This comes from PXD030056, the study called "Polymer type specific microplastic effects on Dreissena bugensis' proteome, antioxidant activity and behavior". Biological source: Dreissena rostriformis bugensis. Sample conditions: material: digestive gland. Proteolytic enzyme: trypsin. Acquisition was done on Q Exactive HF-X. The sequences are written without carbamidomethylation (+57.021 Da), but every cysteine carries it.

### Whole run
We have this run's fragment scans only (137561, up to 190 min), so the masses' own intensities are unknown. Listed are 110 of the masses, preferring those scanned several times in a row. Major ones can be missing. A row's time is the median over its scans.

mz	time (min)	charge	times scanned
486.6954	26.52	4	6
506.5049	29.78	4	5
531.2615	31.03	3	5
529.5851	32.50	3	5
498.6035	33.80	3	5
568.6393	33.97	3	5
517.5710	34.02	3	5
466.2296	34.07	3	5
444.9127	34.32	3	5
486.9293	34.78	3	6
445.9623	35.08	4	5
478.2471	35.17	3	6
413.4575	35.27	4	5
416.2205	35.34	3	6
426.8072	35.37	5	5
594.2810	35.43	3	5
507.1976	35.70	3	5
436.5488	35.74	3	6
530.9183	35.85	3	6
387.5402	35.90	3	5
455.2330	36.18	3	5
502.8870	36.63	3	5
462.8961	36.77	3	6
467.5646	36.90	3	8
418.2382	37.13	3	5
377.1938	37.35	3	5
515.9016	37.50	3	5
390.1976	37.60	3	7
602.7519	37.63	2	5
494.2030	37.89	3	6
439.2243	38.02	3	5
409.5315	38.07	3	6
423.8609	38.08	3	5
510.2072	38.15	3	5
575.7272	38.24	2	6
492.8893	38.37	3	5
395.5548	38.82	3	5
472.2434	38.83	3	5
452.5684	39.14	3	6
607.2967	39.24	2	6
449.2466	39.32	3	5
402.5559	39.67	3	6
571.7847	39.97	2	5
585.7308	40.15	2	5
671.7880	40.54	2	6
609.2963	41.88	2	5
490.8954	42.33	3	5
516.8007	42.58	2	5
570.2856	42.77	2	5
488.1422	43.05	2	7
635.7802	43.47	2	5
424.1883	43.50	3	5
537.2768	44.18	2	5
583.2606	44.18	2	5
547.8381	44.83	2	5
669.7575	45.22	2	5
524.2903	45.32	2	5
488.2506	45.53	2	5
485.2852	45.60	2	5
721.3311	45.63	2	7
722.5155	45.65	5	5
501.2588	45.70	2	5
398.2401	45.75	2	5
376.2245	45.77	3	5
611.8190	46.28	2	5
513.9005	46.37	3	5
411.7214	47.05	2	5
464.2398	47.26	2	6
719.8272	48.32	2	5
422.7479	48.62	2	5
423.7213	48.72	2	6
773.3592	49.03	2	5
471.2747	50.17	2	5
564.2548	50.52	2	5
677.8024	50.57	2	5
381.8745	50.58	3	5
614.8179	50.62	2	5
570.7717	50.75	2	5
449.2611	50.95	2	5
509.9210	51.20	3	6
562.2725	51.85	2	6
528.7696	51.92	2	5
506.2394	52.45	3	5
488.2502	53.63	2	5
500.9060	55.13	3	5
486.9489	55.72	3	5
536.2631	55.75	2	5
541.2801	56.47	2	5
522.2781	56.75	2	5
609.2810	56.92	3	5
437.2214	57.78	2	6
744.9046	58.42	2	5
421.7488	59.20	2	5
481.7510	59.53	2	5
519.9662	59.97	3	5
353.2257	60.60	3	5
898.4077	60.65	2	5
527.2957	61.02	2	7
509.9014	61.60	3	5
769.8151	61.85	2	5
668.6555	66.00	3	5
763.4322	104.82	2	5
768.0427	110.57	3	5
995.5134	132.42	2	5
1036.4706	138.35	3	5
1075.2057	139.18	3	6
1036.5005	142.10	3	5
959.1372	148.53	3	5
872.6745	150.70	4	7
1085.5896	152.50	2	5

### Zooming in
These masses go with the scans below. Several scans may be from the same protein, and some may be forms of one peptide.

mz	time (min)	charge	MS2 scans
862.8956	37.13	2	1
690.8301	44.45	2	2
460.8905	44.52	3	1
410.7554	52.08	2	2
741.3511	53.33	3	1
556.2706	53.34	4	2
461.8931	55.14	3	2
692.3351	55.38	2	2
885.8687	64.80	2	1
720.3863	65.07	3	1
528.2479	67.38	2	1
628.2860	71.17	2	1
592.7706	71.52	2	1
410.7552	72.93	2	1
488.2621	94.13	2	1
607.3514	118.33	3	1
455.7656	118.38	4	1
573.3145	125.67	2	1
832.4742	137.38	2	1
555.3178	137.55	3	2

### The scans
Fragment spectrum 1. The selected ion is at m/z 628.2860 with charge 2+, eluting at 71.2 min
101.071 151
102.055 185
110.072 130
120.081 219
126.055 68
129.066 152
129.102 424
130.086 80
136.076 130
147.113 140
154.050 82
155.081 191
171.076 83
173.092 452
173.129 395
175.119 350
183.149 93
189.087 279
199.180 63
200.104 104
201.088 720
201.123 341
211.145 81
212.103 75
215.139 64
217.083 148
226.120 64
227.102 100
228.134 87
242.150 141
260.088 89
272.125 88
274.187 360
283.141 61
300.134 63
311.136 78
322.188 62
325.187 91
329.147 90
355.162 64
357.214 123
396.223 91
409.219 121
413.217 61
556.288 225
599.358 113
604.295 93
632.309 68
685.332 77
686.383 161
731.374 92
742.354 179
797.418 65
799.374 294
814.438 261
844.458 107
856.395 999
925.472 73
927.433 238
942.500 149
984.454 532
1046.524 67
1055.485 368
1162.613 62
Candidate: AEAGAGGGEFSFR, secure
Source protein: Plectin/eS10 N-terminal domain-containing protein (DPMN_001113, A0A9D4MJB4, Dreissena polymorpha)
Interpreted peaks: 175.119 y1; 322.188 y2; 409.219 y3; 556.288 y4; 685.332 y5; 742.354 y6; 799.374 y7; 856.395 y8; 927.433 y9; 984.454 y10; 1055.485 y11; 201.088 b2; 272.125 b3; 329.147 b4; 311.136 b4-H2O; 173.092 a2; 101.071 int. AG-CO; 129.066 int. AG; 200.104 int. AGA; 102.055 immonium E; 120.081 immonium F

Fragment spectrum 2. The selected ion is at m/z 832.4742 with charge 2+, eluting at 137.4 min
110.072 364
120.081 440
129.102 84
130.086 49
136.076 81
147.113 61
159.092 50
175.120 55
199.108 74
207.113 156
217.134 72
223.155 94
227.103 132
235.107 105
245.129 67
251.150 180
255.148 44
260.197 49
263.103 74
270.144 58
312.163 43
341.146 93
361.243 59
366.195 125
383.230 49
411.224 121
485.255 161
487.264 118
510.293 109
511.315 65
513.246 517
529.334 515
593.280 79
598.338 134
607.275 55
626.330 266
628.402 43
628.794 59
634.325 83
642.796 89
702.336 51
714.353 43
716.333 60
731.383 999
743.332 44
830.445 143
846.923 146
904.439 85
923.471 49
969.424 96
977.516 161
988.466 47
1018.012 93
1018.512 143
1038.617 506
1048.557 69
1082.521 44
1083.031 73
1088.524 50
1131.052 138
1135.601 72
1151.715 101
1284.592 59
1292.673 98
Candidate: DFLHLPAEIVPATLK, secure
Source protein: Plectin/eS10 N-terminal domain-containing protein (DPMN_001113, A0A9D4MJB4, Dreissena polymorpha)
Interpreted peaks: 147.113 y1; 260.197 y2; 361.243 y3; 529.334 y5; 628.402 y6; 1038.617 y10; 1151.715 y11; 263.103 b2; 513.246 b4; 626.330 b5; 923.471 b8; 129.102 y1-H2O; 130.086 y1-NH3; 235.107 a2; 485.255 a4; 598.338 a5; 270.144 int. PAT; 383.230 int. PATL; 411.224 int. LPAE; 510.293 int. PAEIV; 110.072 immonium H; 120.081 immonium F

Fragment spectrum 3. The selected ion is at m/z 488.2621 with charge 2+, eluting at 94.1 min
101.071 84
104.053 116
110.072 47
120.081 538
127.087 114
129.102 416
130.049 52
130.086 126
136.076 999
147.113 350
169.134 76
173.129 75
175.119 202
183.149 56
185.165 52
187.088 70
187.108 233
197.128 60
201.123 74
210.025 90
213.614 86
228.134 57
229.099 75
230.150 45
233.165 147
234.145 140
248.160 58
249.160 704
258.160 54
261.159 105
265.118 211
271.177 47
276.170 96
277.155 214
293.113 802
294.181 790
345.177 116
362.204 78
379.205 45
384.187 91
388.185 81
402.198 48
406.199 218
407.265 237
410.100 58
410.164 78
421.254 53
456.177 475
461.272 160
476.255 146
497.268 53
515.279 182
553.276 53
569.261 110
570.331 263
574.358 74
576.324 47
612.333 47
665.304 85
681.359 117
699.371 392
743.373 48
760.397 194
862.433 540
Candidate: IYEYLFK, secure
Source protein: Plectin/eS10 N-terminal domain-containing protein (DPMN_001113, A0A9D4MJB4, Dreissena polymorpha)
Interpreted peaks: 147.113 y1; 294.181 y2; 407.265 y3; 570.331 y4; 699.371 y5; 862.433 y6; 277.155 b2; 406.199 b3; 569.261 b4; 129.102 y1-H2O; 130.086 y1-NH3; 276.170 y2-H2O; 681.359 y5-H2O; 388.185 b3-H2O; 249.160 a2; 233.165 int. LF-CO; 261.159 int. LF; 265.118 int. YE-CO; 293.113 int. YE; 456.177 int. YEY; 120.081 immonium F; 136.076 immonium Y

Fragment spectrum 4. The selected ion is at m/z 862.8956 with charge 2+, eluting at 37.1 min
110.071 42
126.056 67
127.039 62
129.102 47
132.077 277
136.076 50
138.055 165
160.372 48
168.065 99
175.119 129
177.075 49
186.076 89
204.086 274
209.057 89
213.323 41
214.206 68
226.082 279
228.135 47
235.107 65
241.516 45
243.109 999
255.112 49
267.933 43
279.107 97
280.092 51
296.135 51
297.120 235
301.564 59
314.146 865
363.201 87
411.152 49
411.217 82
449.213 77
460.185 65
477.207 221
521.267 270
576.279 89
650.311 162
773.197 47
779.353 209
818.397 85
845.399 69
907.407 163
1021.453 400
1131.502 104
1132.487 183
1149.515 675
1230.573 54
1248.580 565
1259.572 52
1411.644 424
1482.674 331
Candidate: NQAYVQNQEEGTSTR, secure
Source protein: Xanthine dehydrogenase (DPMN_101836, A0A9D4LLS0, Dreissena polymorpha)
Interpreted peaks: 175.119 y1; 363.201 y3; 521.267 y5; 650.311 y6; 779.353 y7; 907.407 y8; 1021.453 y9; 1149.515 y10; 1248.580 y11; 1411.644 y12; 1482.674 y13; 243.109 b2; 314.146 b3; 477.207 b4; 576.279 b5; 1131.502 y10-H2O; 1132.487 y10-NH3; 1230.573 y11-H2O; 226.082 b2-NH3; 296.135 b3-H2O; 297.120 b3-NH3; 460.185 b4-NH3; 449.213 a4; 228.135 int. VQ; 235.107 int. AY; 136.076 immonium Y

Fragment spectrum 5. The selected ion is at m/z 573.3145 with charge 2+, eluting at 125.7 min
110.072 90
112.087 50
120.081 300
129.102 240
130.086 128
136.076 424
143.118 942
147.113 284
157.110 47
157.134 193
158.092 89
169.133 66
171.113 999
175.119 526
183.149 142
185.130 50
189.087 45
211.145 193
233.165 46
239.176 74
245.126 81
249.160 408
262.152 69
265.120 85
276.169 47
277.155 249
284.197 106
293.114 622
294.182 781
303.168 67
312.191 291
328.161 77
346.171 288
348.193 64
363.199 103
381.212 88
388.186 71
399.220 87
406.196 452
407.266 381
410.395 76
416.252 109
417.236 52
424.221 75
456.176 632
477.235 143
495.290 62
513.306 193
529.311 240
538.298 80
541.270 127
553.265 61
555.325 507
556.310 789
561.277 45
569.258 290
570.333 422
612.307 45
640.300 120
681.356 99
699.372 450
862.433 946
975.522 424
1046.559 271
Relative to scan 3, this peptide measures about 170.10 Da heavier. The peaks in common include scan 3's y1, y2, y3, y4, y5 and y6.
Candidate: VAIYEYLFK, secure
Source protein: Plectin/eS10 N-terminal domain-containing protein (DPMN_001113, A0A9D4MJB4, Dreissena polymorpha)
Interpreted peaks: 147.113 y1; 294.182 y2; 407.266 y3; 570.333 y4; 699.372 y5; 862.433 y6; 975.522 y7; 1046.559 y8; 171.113 b2; 284.197 b3; 129.102 y1-H2O; 130.086 y1-NH3; 276.169 y2-H2O; 277.155 y2-NH3; 681.356 y5-H2O; 143.118 a2; 157.134 int. AI-CO; 185.130 int. AI; 265.120 int. YE-CO; 293.114 int. YE; 348.193 int. AIY; 388.186 int. IYE-H2O; 406.196 int. IYE; 424.221 int. YLF; 456.176 int. YEY; 477.235 int. AIYE; 553.265 int. EYLF; 569.258 int. IYEY; 120.081 immonium F; 136.076 immonium Y

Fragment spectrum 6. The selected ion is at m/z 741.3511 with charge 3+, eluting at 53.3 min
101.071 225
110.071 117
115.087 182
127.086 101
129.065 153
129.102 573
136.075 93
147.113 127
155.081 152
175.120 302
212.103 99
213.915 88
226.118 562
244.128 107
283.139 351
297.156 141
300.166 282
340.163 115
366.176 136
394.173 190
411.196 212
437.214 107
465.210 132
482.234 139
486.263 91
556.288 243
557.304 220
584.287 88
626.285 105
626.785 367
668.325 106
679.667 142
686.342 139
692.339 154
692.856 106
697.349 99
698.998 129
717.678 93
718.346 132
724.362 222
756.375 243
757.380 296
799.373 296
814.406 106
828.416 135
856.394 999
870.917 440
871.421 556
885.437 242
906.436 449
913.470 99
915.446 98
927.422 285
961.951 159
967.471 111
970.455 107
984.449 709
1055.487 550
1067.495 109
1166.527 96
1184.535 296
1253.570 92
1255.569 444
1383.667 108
Against scan 1, this peptide measures about 966.47 Da heavier. Recurring here: scan 1's y1, y4, y7, y8, y9, y10 and y11.
Candidate: (carb)-AAGAPAGGDKKAEAGAGGGEFSFR, favoured
Source protein: Plectin/eS10 N-terminal domain-containing protein (DPMN_001113, A0A9D4MJB4, Dreissena polymorpha), if the peptide is right
Interpreted peaks: 175.120 y1; 556.288 y4; 799.373 y7; 856.394 y8; 927.422 y9; 984.449 y10; 1055.487 y11; 1184.535 y12; 1255.569 y13; 1383.667 y14; 692.339 y14 2+; 756.375 y15 2+; 870.917 y18 2+; 906.436 y19 2+; 679.667 y22 3+; 411.196 b5; 482.234 b6; 584.287 b13 2+; 1166.527 y12-H2O; 101.071 int. AG-CO; 129.065 int. AG; 226.118 int. GAP; 244.128 int. DK; 283.139 int. PAGG; 297.156 int. AGAP; 871.421 y18 2+ iso1

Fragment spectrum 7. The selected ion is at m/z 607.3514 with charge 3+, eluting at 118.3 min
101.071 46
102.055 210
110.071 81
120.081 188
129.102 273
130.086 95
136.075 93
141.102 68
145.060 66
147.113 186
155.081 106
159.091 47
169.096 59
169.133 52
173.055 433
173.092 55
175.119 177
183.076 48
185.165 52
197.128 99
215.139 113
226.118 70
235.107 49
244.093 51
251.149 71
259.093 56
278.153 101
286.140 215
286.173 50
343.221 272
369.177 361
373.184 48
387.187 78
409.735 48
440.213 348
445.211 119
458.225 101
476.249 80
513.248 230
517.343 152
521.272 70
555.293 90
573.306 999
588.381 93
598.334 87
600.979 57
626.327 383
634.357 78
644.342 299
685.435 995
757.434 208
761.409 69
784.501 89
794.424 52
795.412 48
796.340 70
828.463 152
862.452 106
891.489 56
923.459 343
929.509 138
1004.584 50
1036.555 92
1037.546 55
Relative to scan 2, this peptide measures about 156.10 Da heavier. The peaks in common include that scan's b4, b5 and b8. Moved by the same mass: scan 2's y3 to 517.343 (y4 here), y5 to 685.435 (y6 here), y6 to 784.501 (y7 here).
Candidate: DFLHLPAEIVPATLKR, secure
Source protein: Plectin/eS10 N-terminal domain-containing protein (DPMN_001113, A0A9D4MJB4, Dreissena polymorpha)
Interpreted peaks: 175.119 y1; 517.343 y4; 588.381 y5; 685.435 y6; 343.221 y6 2+; 784.501 y7; 513.248 b4; 626.327 b5; 794.424 b7; 923.459 b8; 1036.555 b9; 235.107 a2; 598.334 a5; 286.173 int. ATL; 102.055 immonium E; 110.071 immonium H; 120.081 immonium F

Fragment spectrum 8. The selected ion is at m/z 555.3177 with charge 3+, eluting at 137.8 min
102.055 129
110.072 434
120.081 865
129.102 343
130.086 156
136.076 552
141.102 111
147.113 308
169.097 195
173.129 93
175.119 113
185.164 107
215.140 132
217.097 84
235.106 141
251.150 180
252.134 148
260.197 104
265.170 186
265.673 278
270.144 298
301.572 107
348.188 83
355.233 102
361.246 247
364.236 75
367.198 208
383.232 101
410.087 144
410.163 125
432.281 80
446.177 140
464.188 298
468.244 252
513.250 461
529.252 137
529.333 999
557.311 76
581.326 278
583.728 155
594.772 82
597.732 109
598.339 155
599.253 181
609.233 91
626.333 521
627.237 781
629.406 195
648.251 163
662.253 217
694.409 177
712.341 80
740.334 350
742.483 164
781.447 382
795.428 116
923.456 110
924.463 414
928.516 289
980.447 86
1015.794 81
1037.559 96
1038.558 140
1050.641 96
The same neutral mass as scan 2, at another charge and at about the same time. Recurring here: scan 2's b4, b5, b8, y1, y2, y3 and y5.
Candidate: DFLHLPAEIVPATLK, secure
Source protein: Plectin/eS10 N-terminal domain-containing protein (DPMN_001113, A0A9D4MJB4, Dreissena polymorpha)
Interpreted peaks: 147.113 y1; 260.197 y2; 361.246 y3; 432.281 y4; 529.333 y5; 265.170 y5 2+; 513.250 b4; 626.333 b5; 923.456 b8; 129.102 y1-H2O; 130.086 y1-NH3; 235.106 a2; 348.188 a3; 252.134 int. PAT-H2O; 270.144 int. PAT; 364.236 int. LHL; 102.055 immonium E; 110.072 immonium H; 120.081 immonium F

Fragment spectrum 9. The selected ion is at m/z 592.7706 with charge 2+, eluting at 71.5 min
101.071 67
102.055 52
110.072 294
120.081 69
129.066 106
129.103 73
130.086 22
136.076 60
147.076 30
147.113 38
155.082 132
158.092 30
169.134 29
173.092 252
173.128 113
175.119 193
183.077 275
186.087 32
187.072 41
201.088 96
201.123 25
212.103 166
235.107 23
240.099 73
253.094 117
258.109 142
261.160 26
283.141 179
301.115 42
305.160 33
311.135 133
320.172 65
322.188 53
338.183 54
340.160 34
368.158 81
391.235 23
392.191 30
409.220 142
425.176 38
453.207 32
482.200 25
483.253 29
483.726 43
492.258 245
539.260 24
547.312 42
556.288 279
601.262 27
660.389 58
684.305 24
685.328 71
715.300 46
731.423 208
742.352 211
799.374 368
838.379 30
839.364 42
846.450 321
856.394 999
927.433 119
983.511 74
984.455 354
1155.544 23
Against scan 1, this peptide measures about 71.03 Da lighter. Shared peaks include scan 1's y3, y4, y5, y6, y7, y8, y9 and y10. Shifted by that mass: that scan's b3 to 201.088 (b2 here), b4 to 258.109 (b3 here).
Candidate: EAGAGGGEFSFR, secure
Source protein: Plectin/eS10 N-terminal domain-containing protein (DPMN_001113, A0A9D4MJB4, Dreissena polymorpha)
Interpreted peaks: 175.119 y1; 322.188 y2; 409.220 y3; 556.288 y4; 685.328 y5; 742.352 y6; 799.374 y7; 856.394 y8; 927.433 y9; 984.455 y10; 201.088 b2; 258.109 b3; 158.092 y1-NH3; 305.160 y2-NH3; 392.191 y3-NH3; 539.260 y4-NH3; 838.379 y8-H2O; 839.364 y8-NH3; 483.726 y10-H2O 2+; 183.077 b2-H2O; 240.099 b3-H2O; 311.135 b4-H2O; 368.158 b5-H2O; 425.176 b6-H2O; 482.200 b7-H2O; 102.055 a1; 173.092 a2; 101.071 int. AG-CO; 129.066 int. AG; 186.087 int. GAG; 187.072 int. GE; 235.107 int. FS; 301.115 int. GGGE; 120.081 immonium F

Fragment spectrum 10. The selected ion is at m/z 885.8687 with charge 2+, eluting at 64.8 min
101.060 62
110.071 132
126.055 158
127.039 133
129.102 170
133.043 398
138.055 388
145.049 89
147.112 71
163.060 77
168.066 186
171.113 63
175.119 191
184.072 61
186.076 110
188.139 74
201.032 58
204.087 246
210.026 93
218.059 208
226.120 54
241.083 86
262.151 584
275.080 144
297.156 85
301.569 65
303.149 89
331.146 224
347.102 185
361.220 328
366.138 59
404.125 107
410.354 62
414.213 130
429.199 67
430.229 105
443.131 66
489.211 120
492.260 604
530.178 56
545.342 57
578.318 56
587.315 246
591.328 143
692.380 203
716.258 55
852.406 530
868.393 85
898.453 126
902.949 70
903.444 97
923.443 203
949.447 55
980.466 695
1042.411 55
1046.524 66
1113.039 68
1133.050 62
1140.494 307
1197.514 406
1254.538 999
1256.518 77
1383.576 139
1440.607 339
Candidate: LGCGEGGCGACTVMVSR, secure
Source protein: Xanthine dehydrogenase (DPMN_101836, A0A9D4LLS0, Dreissena polymorpha)
Interpreted peaks: 175.119 y1; 262.151 y2; 361.220 y3; 492.260 y4; 591.328 y5; 692.380 y6; 852.406 y7; 923.443 y8; 980.466 y9; 1140.494 y10; 1197.514 y11; 1254.538 y12; 1383.576 y13; 1440.607 y14; 171.113 b2; 331.146 b3; 303.149 a3; 218.059 int. GC; 275.080 int. GCG; 347.102 int. CGE; 404.125 int. GCGE; 133.043 immonium C(cam)

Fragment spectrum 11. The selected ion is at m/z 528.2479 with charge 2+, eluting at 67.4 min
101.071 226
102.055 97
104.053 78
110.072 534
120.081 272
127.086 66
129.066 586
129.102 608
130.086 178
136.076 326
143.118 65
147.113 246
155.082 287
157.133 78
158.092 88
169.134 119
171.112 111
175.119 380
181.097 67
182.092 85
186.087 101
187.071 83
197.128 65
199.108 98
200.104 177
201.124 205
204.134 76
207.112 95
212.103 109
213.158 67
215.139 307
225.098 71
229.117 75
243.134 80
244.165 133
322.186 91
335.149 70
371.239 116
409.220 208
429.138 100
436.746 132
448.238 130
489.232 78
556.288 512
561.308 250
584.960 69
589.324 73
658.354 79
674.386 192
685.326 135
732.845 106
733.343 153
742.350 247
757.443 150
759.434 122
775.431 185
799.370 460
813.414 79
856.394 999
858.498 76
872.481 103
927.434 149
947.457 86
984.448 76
Relative to scan 9, this peptide measures about 129.05 Da lighter. Shared peaks include that scan's y3, y4, y5, y6, y7, y8, y9 and y10. Moved by the same mass: that scan's b3 to 129.066 (b2 here).
Candidate: AGAGGGEFSFR, secure
Source protein: Plectin/eS10 N-terminal domain-containing protein (DPMN_001113, A0A9D4MJB4, Dreissena polymorpha)
Interpreted peaks: 175.119 y1; 322.186 y2; 409.220 y3; 556.288 y4; 685.326 y5; 742.350 y6; 799.370 y7; 856.394 y8; 927.434 y9; 984.448 y10; 129.066 b2; 200.104 b3; 158.092 y1-NH3; 182.092 b3-H2O; 101.071 a2; 186.087 int. GAG; 187.071 int. GE; 102.055 immonium E; 120.081 immonium F

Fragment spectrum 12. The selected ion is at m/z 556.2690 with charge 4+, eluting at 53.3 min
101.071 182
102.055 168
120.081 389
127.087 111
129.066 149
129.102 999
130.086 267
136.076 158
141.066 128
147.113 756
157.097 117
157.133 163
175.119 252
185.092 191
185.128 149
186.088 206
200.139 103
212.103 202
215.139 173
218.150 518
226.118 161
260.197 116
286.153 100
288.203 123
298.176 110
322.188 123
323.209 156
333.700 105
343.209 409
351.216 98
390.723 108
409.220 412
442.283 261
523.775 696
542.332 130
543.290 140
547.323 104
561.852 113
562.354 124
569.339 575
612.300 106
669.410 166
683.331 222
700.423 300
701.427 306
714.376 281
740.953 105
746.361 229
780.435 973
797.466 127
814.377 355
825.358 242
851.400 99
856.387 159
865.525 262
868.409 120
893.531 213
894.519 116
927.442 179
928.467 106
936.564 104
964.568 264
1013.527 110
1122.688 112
Candidate: (carb)-AAGAPAGGDKKAEAGAGGGEFSFR, outside chance
Source protein: Plectin/eS10 N-terminal domain-containing protein (DPMN_001113, A0A9D4MJB4, Dreissena polymorpha), if the peptide is right
Interpreted peaks: 175.119 y1; 322.188 y2; 409.220 y3; 186.088 b2; 102.055 immonium E; 120.081 immonium F

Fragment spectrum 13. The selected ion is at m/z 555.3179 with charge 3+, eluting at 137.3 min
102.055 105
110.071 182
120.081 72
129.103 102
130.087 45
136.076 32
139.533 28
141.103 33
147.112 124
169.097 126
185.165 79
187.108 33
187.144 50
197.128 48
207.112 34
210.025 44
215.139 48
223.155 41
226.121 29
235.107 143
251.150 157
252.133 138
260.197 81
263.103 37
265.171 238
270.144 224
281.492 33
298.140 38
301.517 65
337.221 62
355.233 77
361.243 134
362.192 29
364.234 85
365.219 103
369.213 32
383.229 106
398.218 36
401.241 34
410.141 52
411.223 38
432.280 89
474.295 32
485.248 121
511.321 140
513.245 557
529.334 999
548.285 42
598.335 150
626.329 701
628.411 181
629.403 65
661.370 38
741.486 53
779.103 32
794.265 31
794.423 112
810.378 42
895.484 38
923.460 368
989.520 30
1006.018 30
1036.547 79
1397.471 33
Same precursor as scan 8. Shared peaks include scan 8's b5, b8, y1, y2, y3, y4, y5 and y5 2+.
Candidate: DFLHLPAEIVPATLK, secure
Source protein: Plectin/eS10 N-terminal domain-containing protein (DPMN_001113, A0A9D4MJB4, Dreissena polymorpha)
Interpreted peaks: 147.112 y1; 260.197 y2; 361.243 y3; 432.280 y4; 529.334 y5; 265.171 y5 2+; 628.411 y6; 741.486 y7; 263.103 b2; 513.245 b4; 626.329 b5; 362.192 b6 2+; 794.423 b7; 923.460 b8; 1036.547 b9; 129.103 y1-H2O; 130.087 y1-NH3; 511.321 y5-H2O; 235.107 a2; 485.248 a4; 598.335 a5; 141.103 int. PA-CO; 169.097 int. PA; 187.144 int. TL-CO; 197.128 int. VP; 215.139 int. TL; 223.155 int. LH-CO; 251.150 int. LH; 252.133 int. PAT-H2O; 270.144 int. PAT; 298.140 int. PAE; 364.234 int. LHL; 369.213 int. VPAT; 383.229 int. PATL; 398.218 int. FLH; 411.223 int. LPAE; 102.055 immonium E; 110.071 immonium H; 120.081 immonium F

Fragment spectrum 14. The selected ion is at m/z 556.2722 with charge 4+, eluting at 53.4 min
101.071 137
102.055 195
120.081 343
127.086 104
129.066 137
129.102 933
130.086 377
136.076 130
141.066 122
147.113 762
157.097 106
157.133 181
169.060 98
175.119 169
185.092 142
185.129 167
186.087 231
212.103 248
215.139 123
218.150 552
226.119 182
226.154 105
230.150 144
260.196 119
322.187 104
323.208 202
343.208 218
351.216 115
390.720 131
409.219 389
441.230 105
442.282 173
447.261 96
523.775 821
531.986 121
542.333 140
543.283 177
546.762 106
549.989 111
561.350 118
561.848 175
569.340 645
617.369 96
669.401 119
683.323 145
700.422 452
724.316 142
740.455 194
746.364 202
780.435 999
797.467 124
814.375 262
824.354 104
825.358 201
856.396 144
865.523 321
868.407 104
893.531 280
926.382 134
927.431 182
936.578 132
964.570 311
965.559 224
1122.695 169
Candidate: (carb)-AAGAPAGGDKKAEAGAGGGEFSFR, outside chance
Source protein: Plectin/eS10 N-terminal domain-containing protein (DPMN_001113, A0A9D4MJB4, Dreissena polymorpha), if the peptide is right
Interpreted peaks: 175.119 y1; 322.187 y2; 409.219 y3; 856.396 y8; 927.431 y9; 186.087 b2; 683.323 b23 3+; 102.055 immonium E; 120.081 immonium F

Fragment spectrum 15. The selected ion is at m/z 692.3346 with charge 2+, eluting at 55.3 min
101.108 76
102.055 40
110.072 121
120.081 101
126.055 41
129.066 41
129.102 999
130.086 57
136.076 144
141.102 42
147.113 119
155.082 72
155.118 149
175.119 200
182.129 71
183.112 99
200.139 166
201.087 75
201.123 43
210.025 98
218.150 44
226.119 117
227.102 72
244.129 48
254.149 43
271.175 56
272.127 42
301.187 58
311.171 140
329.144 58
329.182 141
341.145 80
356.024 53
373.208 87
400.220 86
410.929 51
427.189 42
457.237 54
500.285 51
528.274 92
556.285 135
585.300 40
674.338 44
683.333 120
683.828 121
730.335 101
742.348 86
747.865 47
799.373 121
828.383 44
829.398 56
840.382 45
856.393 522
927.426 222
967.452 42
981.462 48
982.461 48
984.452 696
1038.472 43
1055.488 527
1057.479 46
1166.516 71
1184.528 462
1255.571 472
Against scan 1, the neutral mass is about 128.10 Da heavier. The peaks in common include scan 1's y1, y4, y6, y7, y8, y9, y10 and y11. Moved by the same mass: scan 1's b2 to 329.182 (b3 here), b3 to 400.220 (b4 here), b4 to 457.237 (b5 here).
Candidate: KAEAGAGGGEFSFR, secure
Source protein: Plectin/eS10 N-terminal domain-containing protein (DPMN_001113, A0A9D4MJB4, Dreissena polymorpha)
Interpreted peaks: 175.119 y1; 556.285 y4; 742.348 y6; 799.373 y7; 856.393 y8; 927.426 y9; 984.452 y10; 1055.488 y11; 1184.528 y12; 1255.571 y13; 200.139 b2; 329.182 b3; 400.220 b4; 457.237 b5; 528.274 b6; 585.300 b7; 828.383 b10; 1038.472 y11-NH3; 1166.516 y12-H2O; 182.129 b2-H2O; 183.112 b2-NH3; 311.171 b3-H2O; 101.108 a1; 301.187 a3; 500.285 a6; 683.333 precursor-H2O 2+; 683.828 precursor-NH3 2+; 129.066 int. AG; 201.087 int. AE; 329.144 int. AEAG; 102.055 immonium E; 120.081 immonium F

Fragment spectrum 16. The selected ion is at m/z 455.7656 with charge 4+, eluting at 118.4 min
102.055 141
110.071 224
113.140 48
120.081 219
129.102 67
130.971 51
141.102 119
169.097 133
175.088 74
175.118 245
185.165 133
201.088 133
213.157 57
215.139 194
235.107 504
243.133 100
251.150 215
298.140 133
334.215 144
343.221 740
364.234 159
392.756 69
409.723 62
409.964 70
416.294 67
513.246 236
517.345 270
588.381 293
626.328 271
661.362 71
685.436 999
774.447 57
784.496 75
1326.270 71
Same neutral mass as scan 7, in a different charge state and at about the same time. Recurring here: that scan's b4, b5, y1, y4, y5, y6, y6 2+ and y7.
Candidate: DFLHLPAEIVPATLKR, secure
Source protein: Plectin/eS10 N-terminal domain-containing protein (DPMN_001113, A0A9D4MJB4, Dreissena polymorpha)
Interpreted peaks: 175.118 y1; 416.294 y3; 517.345 y4; 588.381 y5; 685.436 y6; 343.221 y6 2+; 784.496 y7; 392.756 y7 2+; 513.246 b4; 626.328 b5; 334.215 y6-H2O 2+; 235.107 a2; 141.102 int. PA-CO; 169.097 int. PA; 185.165 int. IV-CO; 201.088 int. AE; 213.157 int. IV; 215.139 int. TL; 243.133 int. EI; 251.150 int. LH; 298.140 int. PAE; 364.234 int. LHL; 102.055 immonium E; 110.071 immonium H; 120.081 immonium F

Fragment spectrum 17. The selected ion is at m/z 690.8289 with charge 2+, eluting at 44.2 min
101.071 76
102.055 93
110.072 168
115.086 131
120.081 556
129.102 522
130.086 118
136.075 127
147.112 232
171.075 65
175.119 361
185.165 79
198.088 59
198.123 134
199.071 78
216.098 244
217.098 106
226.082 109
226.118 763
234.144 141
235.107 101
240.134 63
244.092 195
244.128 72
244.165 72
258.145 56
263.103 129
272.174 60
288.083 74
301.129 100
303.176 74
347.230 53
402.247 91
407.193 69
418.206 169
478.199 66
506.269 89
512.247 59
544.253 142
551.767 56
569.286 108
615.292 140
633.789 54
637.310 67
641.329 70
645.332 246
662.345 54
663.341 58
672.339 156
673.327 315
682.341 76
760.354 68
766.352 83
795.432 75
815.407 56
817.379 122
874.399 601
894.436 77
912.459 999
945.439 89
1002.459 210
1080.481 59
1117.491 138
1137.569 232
Candidate: NEPQPSIAHMEK, secure
Source protein: Xanthine dehydrogenase (DPMN_101836, A0A9D4LLS0, Dreissena polymorpha)
Interpreted peaks: 147.112 y1; 407.193 y3; 544.253 y4; 615.292 y5; 815.407 y7; 912.459 y8; 1137.569 y10; 569.286 y10 2+; 244.092 b2; 129.102 y1-H2O; 130.086 y1-NH3; 258.145 y2-H2O; 512.247 y9-NH3 2+; 226.082 b2-H2O; 216.098 a2; 506.269 int. PSIAH; 637.310 int. PSIAHM; 101.071 immonium Q; 102.055 immonium E; 110.072 immonium H

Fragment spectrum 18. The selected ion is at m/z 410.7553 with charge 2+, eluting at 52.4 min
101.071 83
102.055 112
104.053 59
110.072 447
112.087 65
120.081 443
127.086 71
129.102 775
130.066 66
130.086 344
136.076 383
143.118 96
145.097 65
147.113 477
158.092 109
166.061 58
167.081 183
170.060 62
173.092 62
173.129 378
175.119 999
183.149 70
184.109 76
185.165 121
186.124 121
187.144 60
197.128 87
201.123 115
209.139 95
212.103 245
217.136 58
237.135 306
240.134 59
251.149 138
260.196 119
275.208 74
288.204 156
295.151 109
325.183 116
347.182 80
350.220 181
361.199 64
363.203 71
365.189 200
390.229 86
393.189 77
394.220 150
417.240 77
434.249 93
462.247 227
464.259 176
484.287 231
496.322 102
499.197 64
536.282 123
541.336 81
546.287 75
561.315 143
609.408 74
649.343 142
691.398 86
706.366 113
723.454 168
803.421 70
Candidate: PNLHVIK, secure
Source protein: Plectin/eS10 N-terminal domain-containing protein (DPMN_001113, A0A9D4MJB4, Dreissena polymorpha)
Interpreted peaks: 147.113 y1; 260.196 y2; 496.322 y4; 609.408 y5; 723.454 y6; 212.103 b2; 325.183 b3; 462.247 b4; 561.315 b5; 129.102 y1-H2O; 130.086 y1-NH3; 184.109 a2; 434.249 a4; 350.220 int. LHV; 464.259 int. NLHV; 110.072 immonium H

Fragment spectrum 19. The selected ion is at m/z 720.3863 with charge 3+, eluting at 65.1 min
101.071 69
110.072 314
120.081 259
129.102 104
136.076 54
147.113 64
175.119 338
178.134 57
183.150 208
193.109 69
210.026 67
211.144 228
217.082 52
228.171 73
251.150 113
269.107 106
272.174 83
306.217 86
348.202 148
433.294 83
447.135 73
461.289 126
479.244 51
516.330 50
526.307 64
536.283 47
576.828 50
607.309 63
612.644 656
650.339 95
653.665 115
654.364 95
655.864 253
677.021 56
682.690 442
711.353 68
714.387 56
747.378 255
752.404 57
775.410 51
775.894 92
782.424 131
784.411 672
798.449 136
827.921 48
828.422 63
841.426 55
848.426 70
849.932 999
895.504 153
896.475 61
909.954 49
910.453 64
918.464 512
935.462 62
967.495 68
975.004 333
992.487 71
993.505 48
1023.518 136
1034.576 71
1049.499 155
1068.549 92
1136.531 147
Candidate: not identified

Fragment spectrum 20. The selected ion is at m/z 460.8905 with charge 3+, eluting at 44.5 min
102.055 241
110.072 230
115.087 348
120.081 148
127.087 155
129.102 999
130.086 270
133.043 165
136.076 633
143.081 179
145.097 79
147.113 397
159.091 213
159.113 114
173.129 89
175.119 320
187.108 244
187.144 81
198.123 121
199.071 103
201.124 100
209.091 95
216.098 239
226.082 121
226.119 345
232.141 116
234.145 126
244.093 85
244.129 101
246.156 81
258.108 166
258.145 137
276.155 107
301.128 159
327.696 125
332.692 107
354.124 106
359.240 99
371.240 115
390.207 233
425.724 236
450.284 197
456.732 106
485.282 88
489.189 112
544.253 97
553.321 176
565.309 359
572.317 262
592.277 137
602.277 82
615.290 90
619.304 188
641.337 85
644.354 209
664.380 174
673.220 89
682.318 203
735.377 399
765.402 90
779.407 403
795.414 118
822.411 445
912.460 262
Same neutral mass as scan 17, in a different charge state and at about the same time. Shared peaks include that scan's b2, y1, y4, y5 and y8.
Candidate: NEPQPSIAHMEK, secure
Source protein: Xanthine dehydrogenase (DPMN_101836, A0A9D4LLS0, Dreissena polymorpha)
Interpreted peaks: 147.113 y1; 276.155 y2; 544.253 y4; 615.290 y5; 912.460 y8; 456.732 y8 2+; 244.093 b2; 129.102 y1-H2O; 130.086 y1-NH3; 258.145 y2-H2O; 226.082 b2-H2O; 216.098 a2; 102.055 immonium E; 110.072 immonium H

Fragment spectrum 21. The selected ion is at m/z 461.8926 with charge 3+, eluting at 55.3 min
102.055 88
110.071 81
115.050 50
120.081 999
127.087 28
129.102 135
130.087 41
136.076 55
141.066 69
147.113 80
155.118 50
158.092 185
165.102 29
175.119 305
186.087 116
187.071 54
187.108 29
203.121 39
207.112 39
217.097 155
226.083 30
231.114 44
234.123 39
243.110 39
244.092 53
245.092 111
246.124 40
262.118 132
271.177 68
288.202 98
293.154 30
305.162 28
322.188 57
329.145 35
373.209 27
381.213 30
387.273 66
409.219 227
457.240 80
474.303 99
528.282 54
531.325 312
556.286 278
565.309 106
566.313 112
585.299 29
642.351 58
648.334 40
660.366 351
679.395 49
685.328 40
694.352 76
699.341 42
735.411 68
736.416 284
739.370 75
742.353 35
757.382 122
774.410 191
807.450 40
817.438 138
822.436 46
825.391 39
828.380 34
Same neutral mass as scan 15, at another charge and at about the same time. Shared peaks include scan 15's b5, b6, b7, b10, y1, y4 and y6.
Candidate: KAEAGAGGGEFSFR, secure
Source protein: Plectin/eS10 N-terminal domain-containing protein (DPMN_001113, A0A9D4MJB4, Dreissena polymorpha)
Interpreted peaks: 175.119 y1; 322.188 y2; 409.219 y3; 556.286 y4; 685.328 y5; 742.353 y6; 457.240 b5; 528.282 b6; 585.299 b7; 293.154 b7 2+; 699.341 b9; 828.380 b10; 158.092 y1-NH3; 305.162 y2-NH3; 186.087 int. GAG; 226.083 int. GGE-H2O; 243.110 int. GAGG; 244.092 int. GGE; 329.145 int. AEAG; 102.055 immonium E; 120.081 immonium F
Looks chimeric with: FNEGSVIR [z=2] - 262.118 b2; 288.202 y2; 387.273 y3; 474.303 y4; 531.325 y5; 660.366 y6; 774.410 y7

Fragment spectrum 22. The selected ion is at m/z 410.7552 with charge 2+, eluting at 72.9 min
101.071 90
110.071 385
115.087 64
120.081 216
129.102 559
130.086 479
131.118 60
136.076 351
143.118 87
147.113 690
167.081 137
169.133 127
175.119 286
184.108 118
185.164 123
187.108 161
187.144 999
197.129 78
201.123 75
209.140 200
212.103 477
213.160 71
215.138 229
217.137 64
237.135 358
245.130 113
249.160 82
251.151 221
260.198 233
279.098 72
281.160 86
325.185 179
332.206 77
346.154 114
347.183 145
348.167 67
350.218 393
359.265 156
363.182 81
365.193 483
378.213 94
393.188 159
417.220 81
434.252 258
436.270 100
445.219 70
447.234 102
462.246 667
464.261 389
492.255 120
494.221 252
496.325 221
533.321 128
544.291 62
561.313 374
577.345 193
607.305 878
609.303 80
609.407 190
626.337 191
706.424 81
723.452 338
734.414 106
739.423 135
Same precursor as scan 18, but 21 min later. Recurring here: scan 18's b3, b4, b5, y1, y2, y4, y5 and y6.
Candidate: PNLHVIK, secure
Source protein: Plectin/eS10 N-terminal domain-containing protein (DPMN_001113, A0A9D4MJB4, Dreissena polymorpha)
Interpreted peaks: 147.113 y1; 260.198 y2; 359.265 y3; 496.325 y4; 609.407 y5; 723.452 y6; 212.103 b2; 325.185 b3; 462.246 b4; 561.313 b5; 281.160 b5 2+; 129.102 y1-H2O; 130.086 y1-NH3; 706.424 y6-NH3; 445.219 b4-NH3; 544.291 b5-NH3; 184.108 a2; 434.252 a4; 533.321 a5; 350.218 int. LHV; 365.193 int. NLH; 464.261 int. NLHV; 110.071 immonium H

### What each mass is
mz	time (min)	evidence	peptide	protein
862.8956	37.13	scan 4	NQAYVQNQEEGTSTR	Xanthine dehydrogenase (A0A9D4LLS0)
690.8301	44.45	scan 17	NEPQPSIAHMEK	Xanthine dehydrogenase (A0A9D4LLS0)
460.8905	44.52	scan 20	NEPQPSIAHMEK	Xanthine dehydrogenase (A0A9D4LLS0)
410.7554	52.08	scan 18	PNLHVIK	Plectin/eS10 N-terminal domain-containing protein (A0A9D4MJB4)
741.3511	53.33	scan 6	(carb)-AAGAPAGGDKKAEAGAGGGEFSFR (uncertain)	Plectin/eS10 N-terminal domain-containing protein (A0A9D4MJB4), if the peptide is right
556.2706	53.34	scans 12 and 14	(carb)-AAGAPAGGDKKAEAGAGGGEFSFR (only a guess)	Plectin/eS10 N-terminal domain-containing protein (A0A9D4MJB4), if the peptide is right
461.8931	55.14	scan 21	KAEAGAGGGEFSFR	Plectin/eS10 N-terminal domain-containing protein (A0A9D4MJB4)
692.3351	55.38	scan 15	KAEAGAGGGEFSFR	Plectin/eS10 N-terminal domain-containing protein (A0A9D4MJB4)
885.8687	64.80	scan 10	LGCGEGGCGACTVMVSR	Xanthine dehydrogenase (A0A9D4LLS0)
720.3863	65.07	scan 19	no label	-
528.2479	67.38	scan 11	AGAGGGEFSFR	Plectin/eS10 N-terminal domain-containing protein (A0A9D4MJB4)
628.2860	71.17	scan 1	AEAGAGGGEFSFR	Plectin/eS10 N-terminal domain-containing protein (A0A9D4MJB4)
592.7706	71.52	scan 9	EAGAGGGEFSFR	Plectin/eS10 N-terminal domain-containing protein (A0A9D4MJB4)
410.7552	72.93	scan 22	PNLHVIK	Plectin/eS10 N-terminal domain-containing protein (A0A9D4MJB4)
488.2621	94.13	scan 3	IYEYLFK	Plectin/eS10 N-terminal domain-containing protein (A0A9D4MJB4)
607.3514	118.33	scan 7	DFLHLPAEIVPATLKR	Plectin/eS10 N-terminal domain-containing protein (A0A9D4MJB4)
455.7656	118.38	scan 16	DFLHLPAEIVPATLKR	Plectin/eS10 N-terminal domain-containing protein (A0A9D4MJB4)
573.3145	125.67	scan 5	VAIYEYLFK	Plectin/eS10 N-terminal domain-containing protein (A0A9D4MJB4)
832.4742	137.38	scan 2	DFLHLPAEIVPATLK	Plectin/eS10 N-terminal domain-containing protein (A0A9D4MJB4)
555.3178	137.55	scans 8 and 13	DFLHLPAEIVPATLK	Plectin/eS10 N-terminal domain-containing protein (A0A9D4MJB4)

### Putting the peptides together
- Scans 1, 2, 3, 5, 7, 8, 9, 11, 13, 15, 16, 18, 21 and 22: 9 peptides of Plectin/eS10 N-terminal domain-containing protein (DPMN_001113, A0A9D4MJB4, Dreissena polymorpha). These scans cover residues 9-17, 38-44, 78-93 and 136-149 of its 177 residues. Scans 6, 12 and 14 may belong here too.
- Scans 4, 10, 17 and 20: 3 peptides of Xanthine dehydrogenase (DPMN_101836, A0A9D4LLS0, Dreissena polymorpha). These scans cover residues 48-64, 155-166 and 202-216 of its 1013 residues.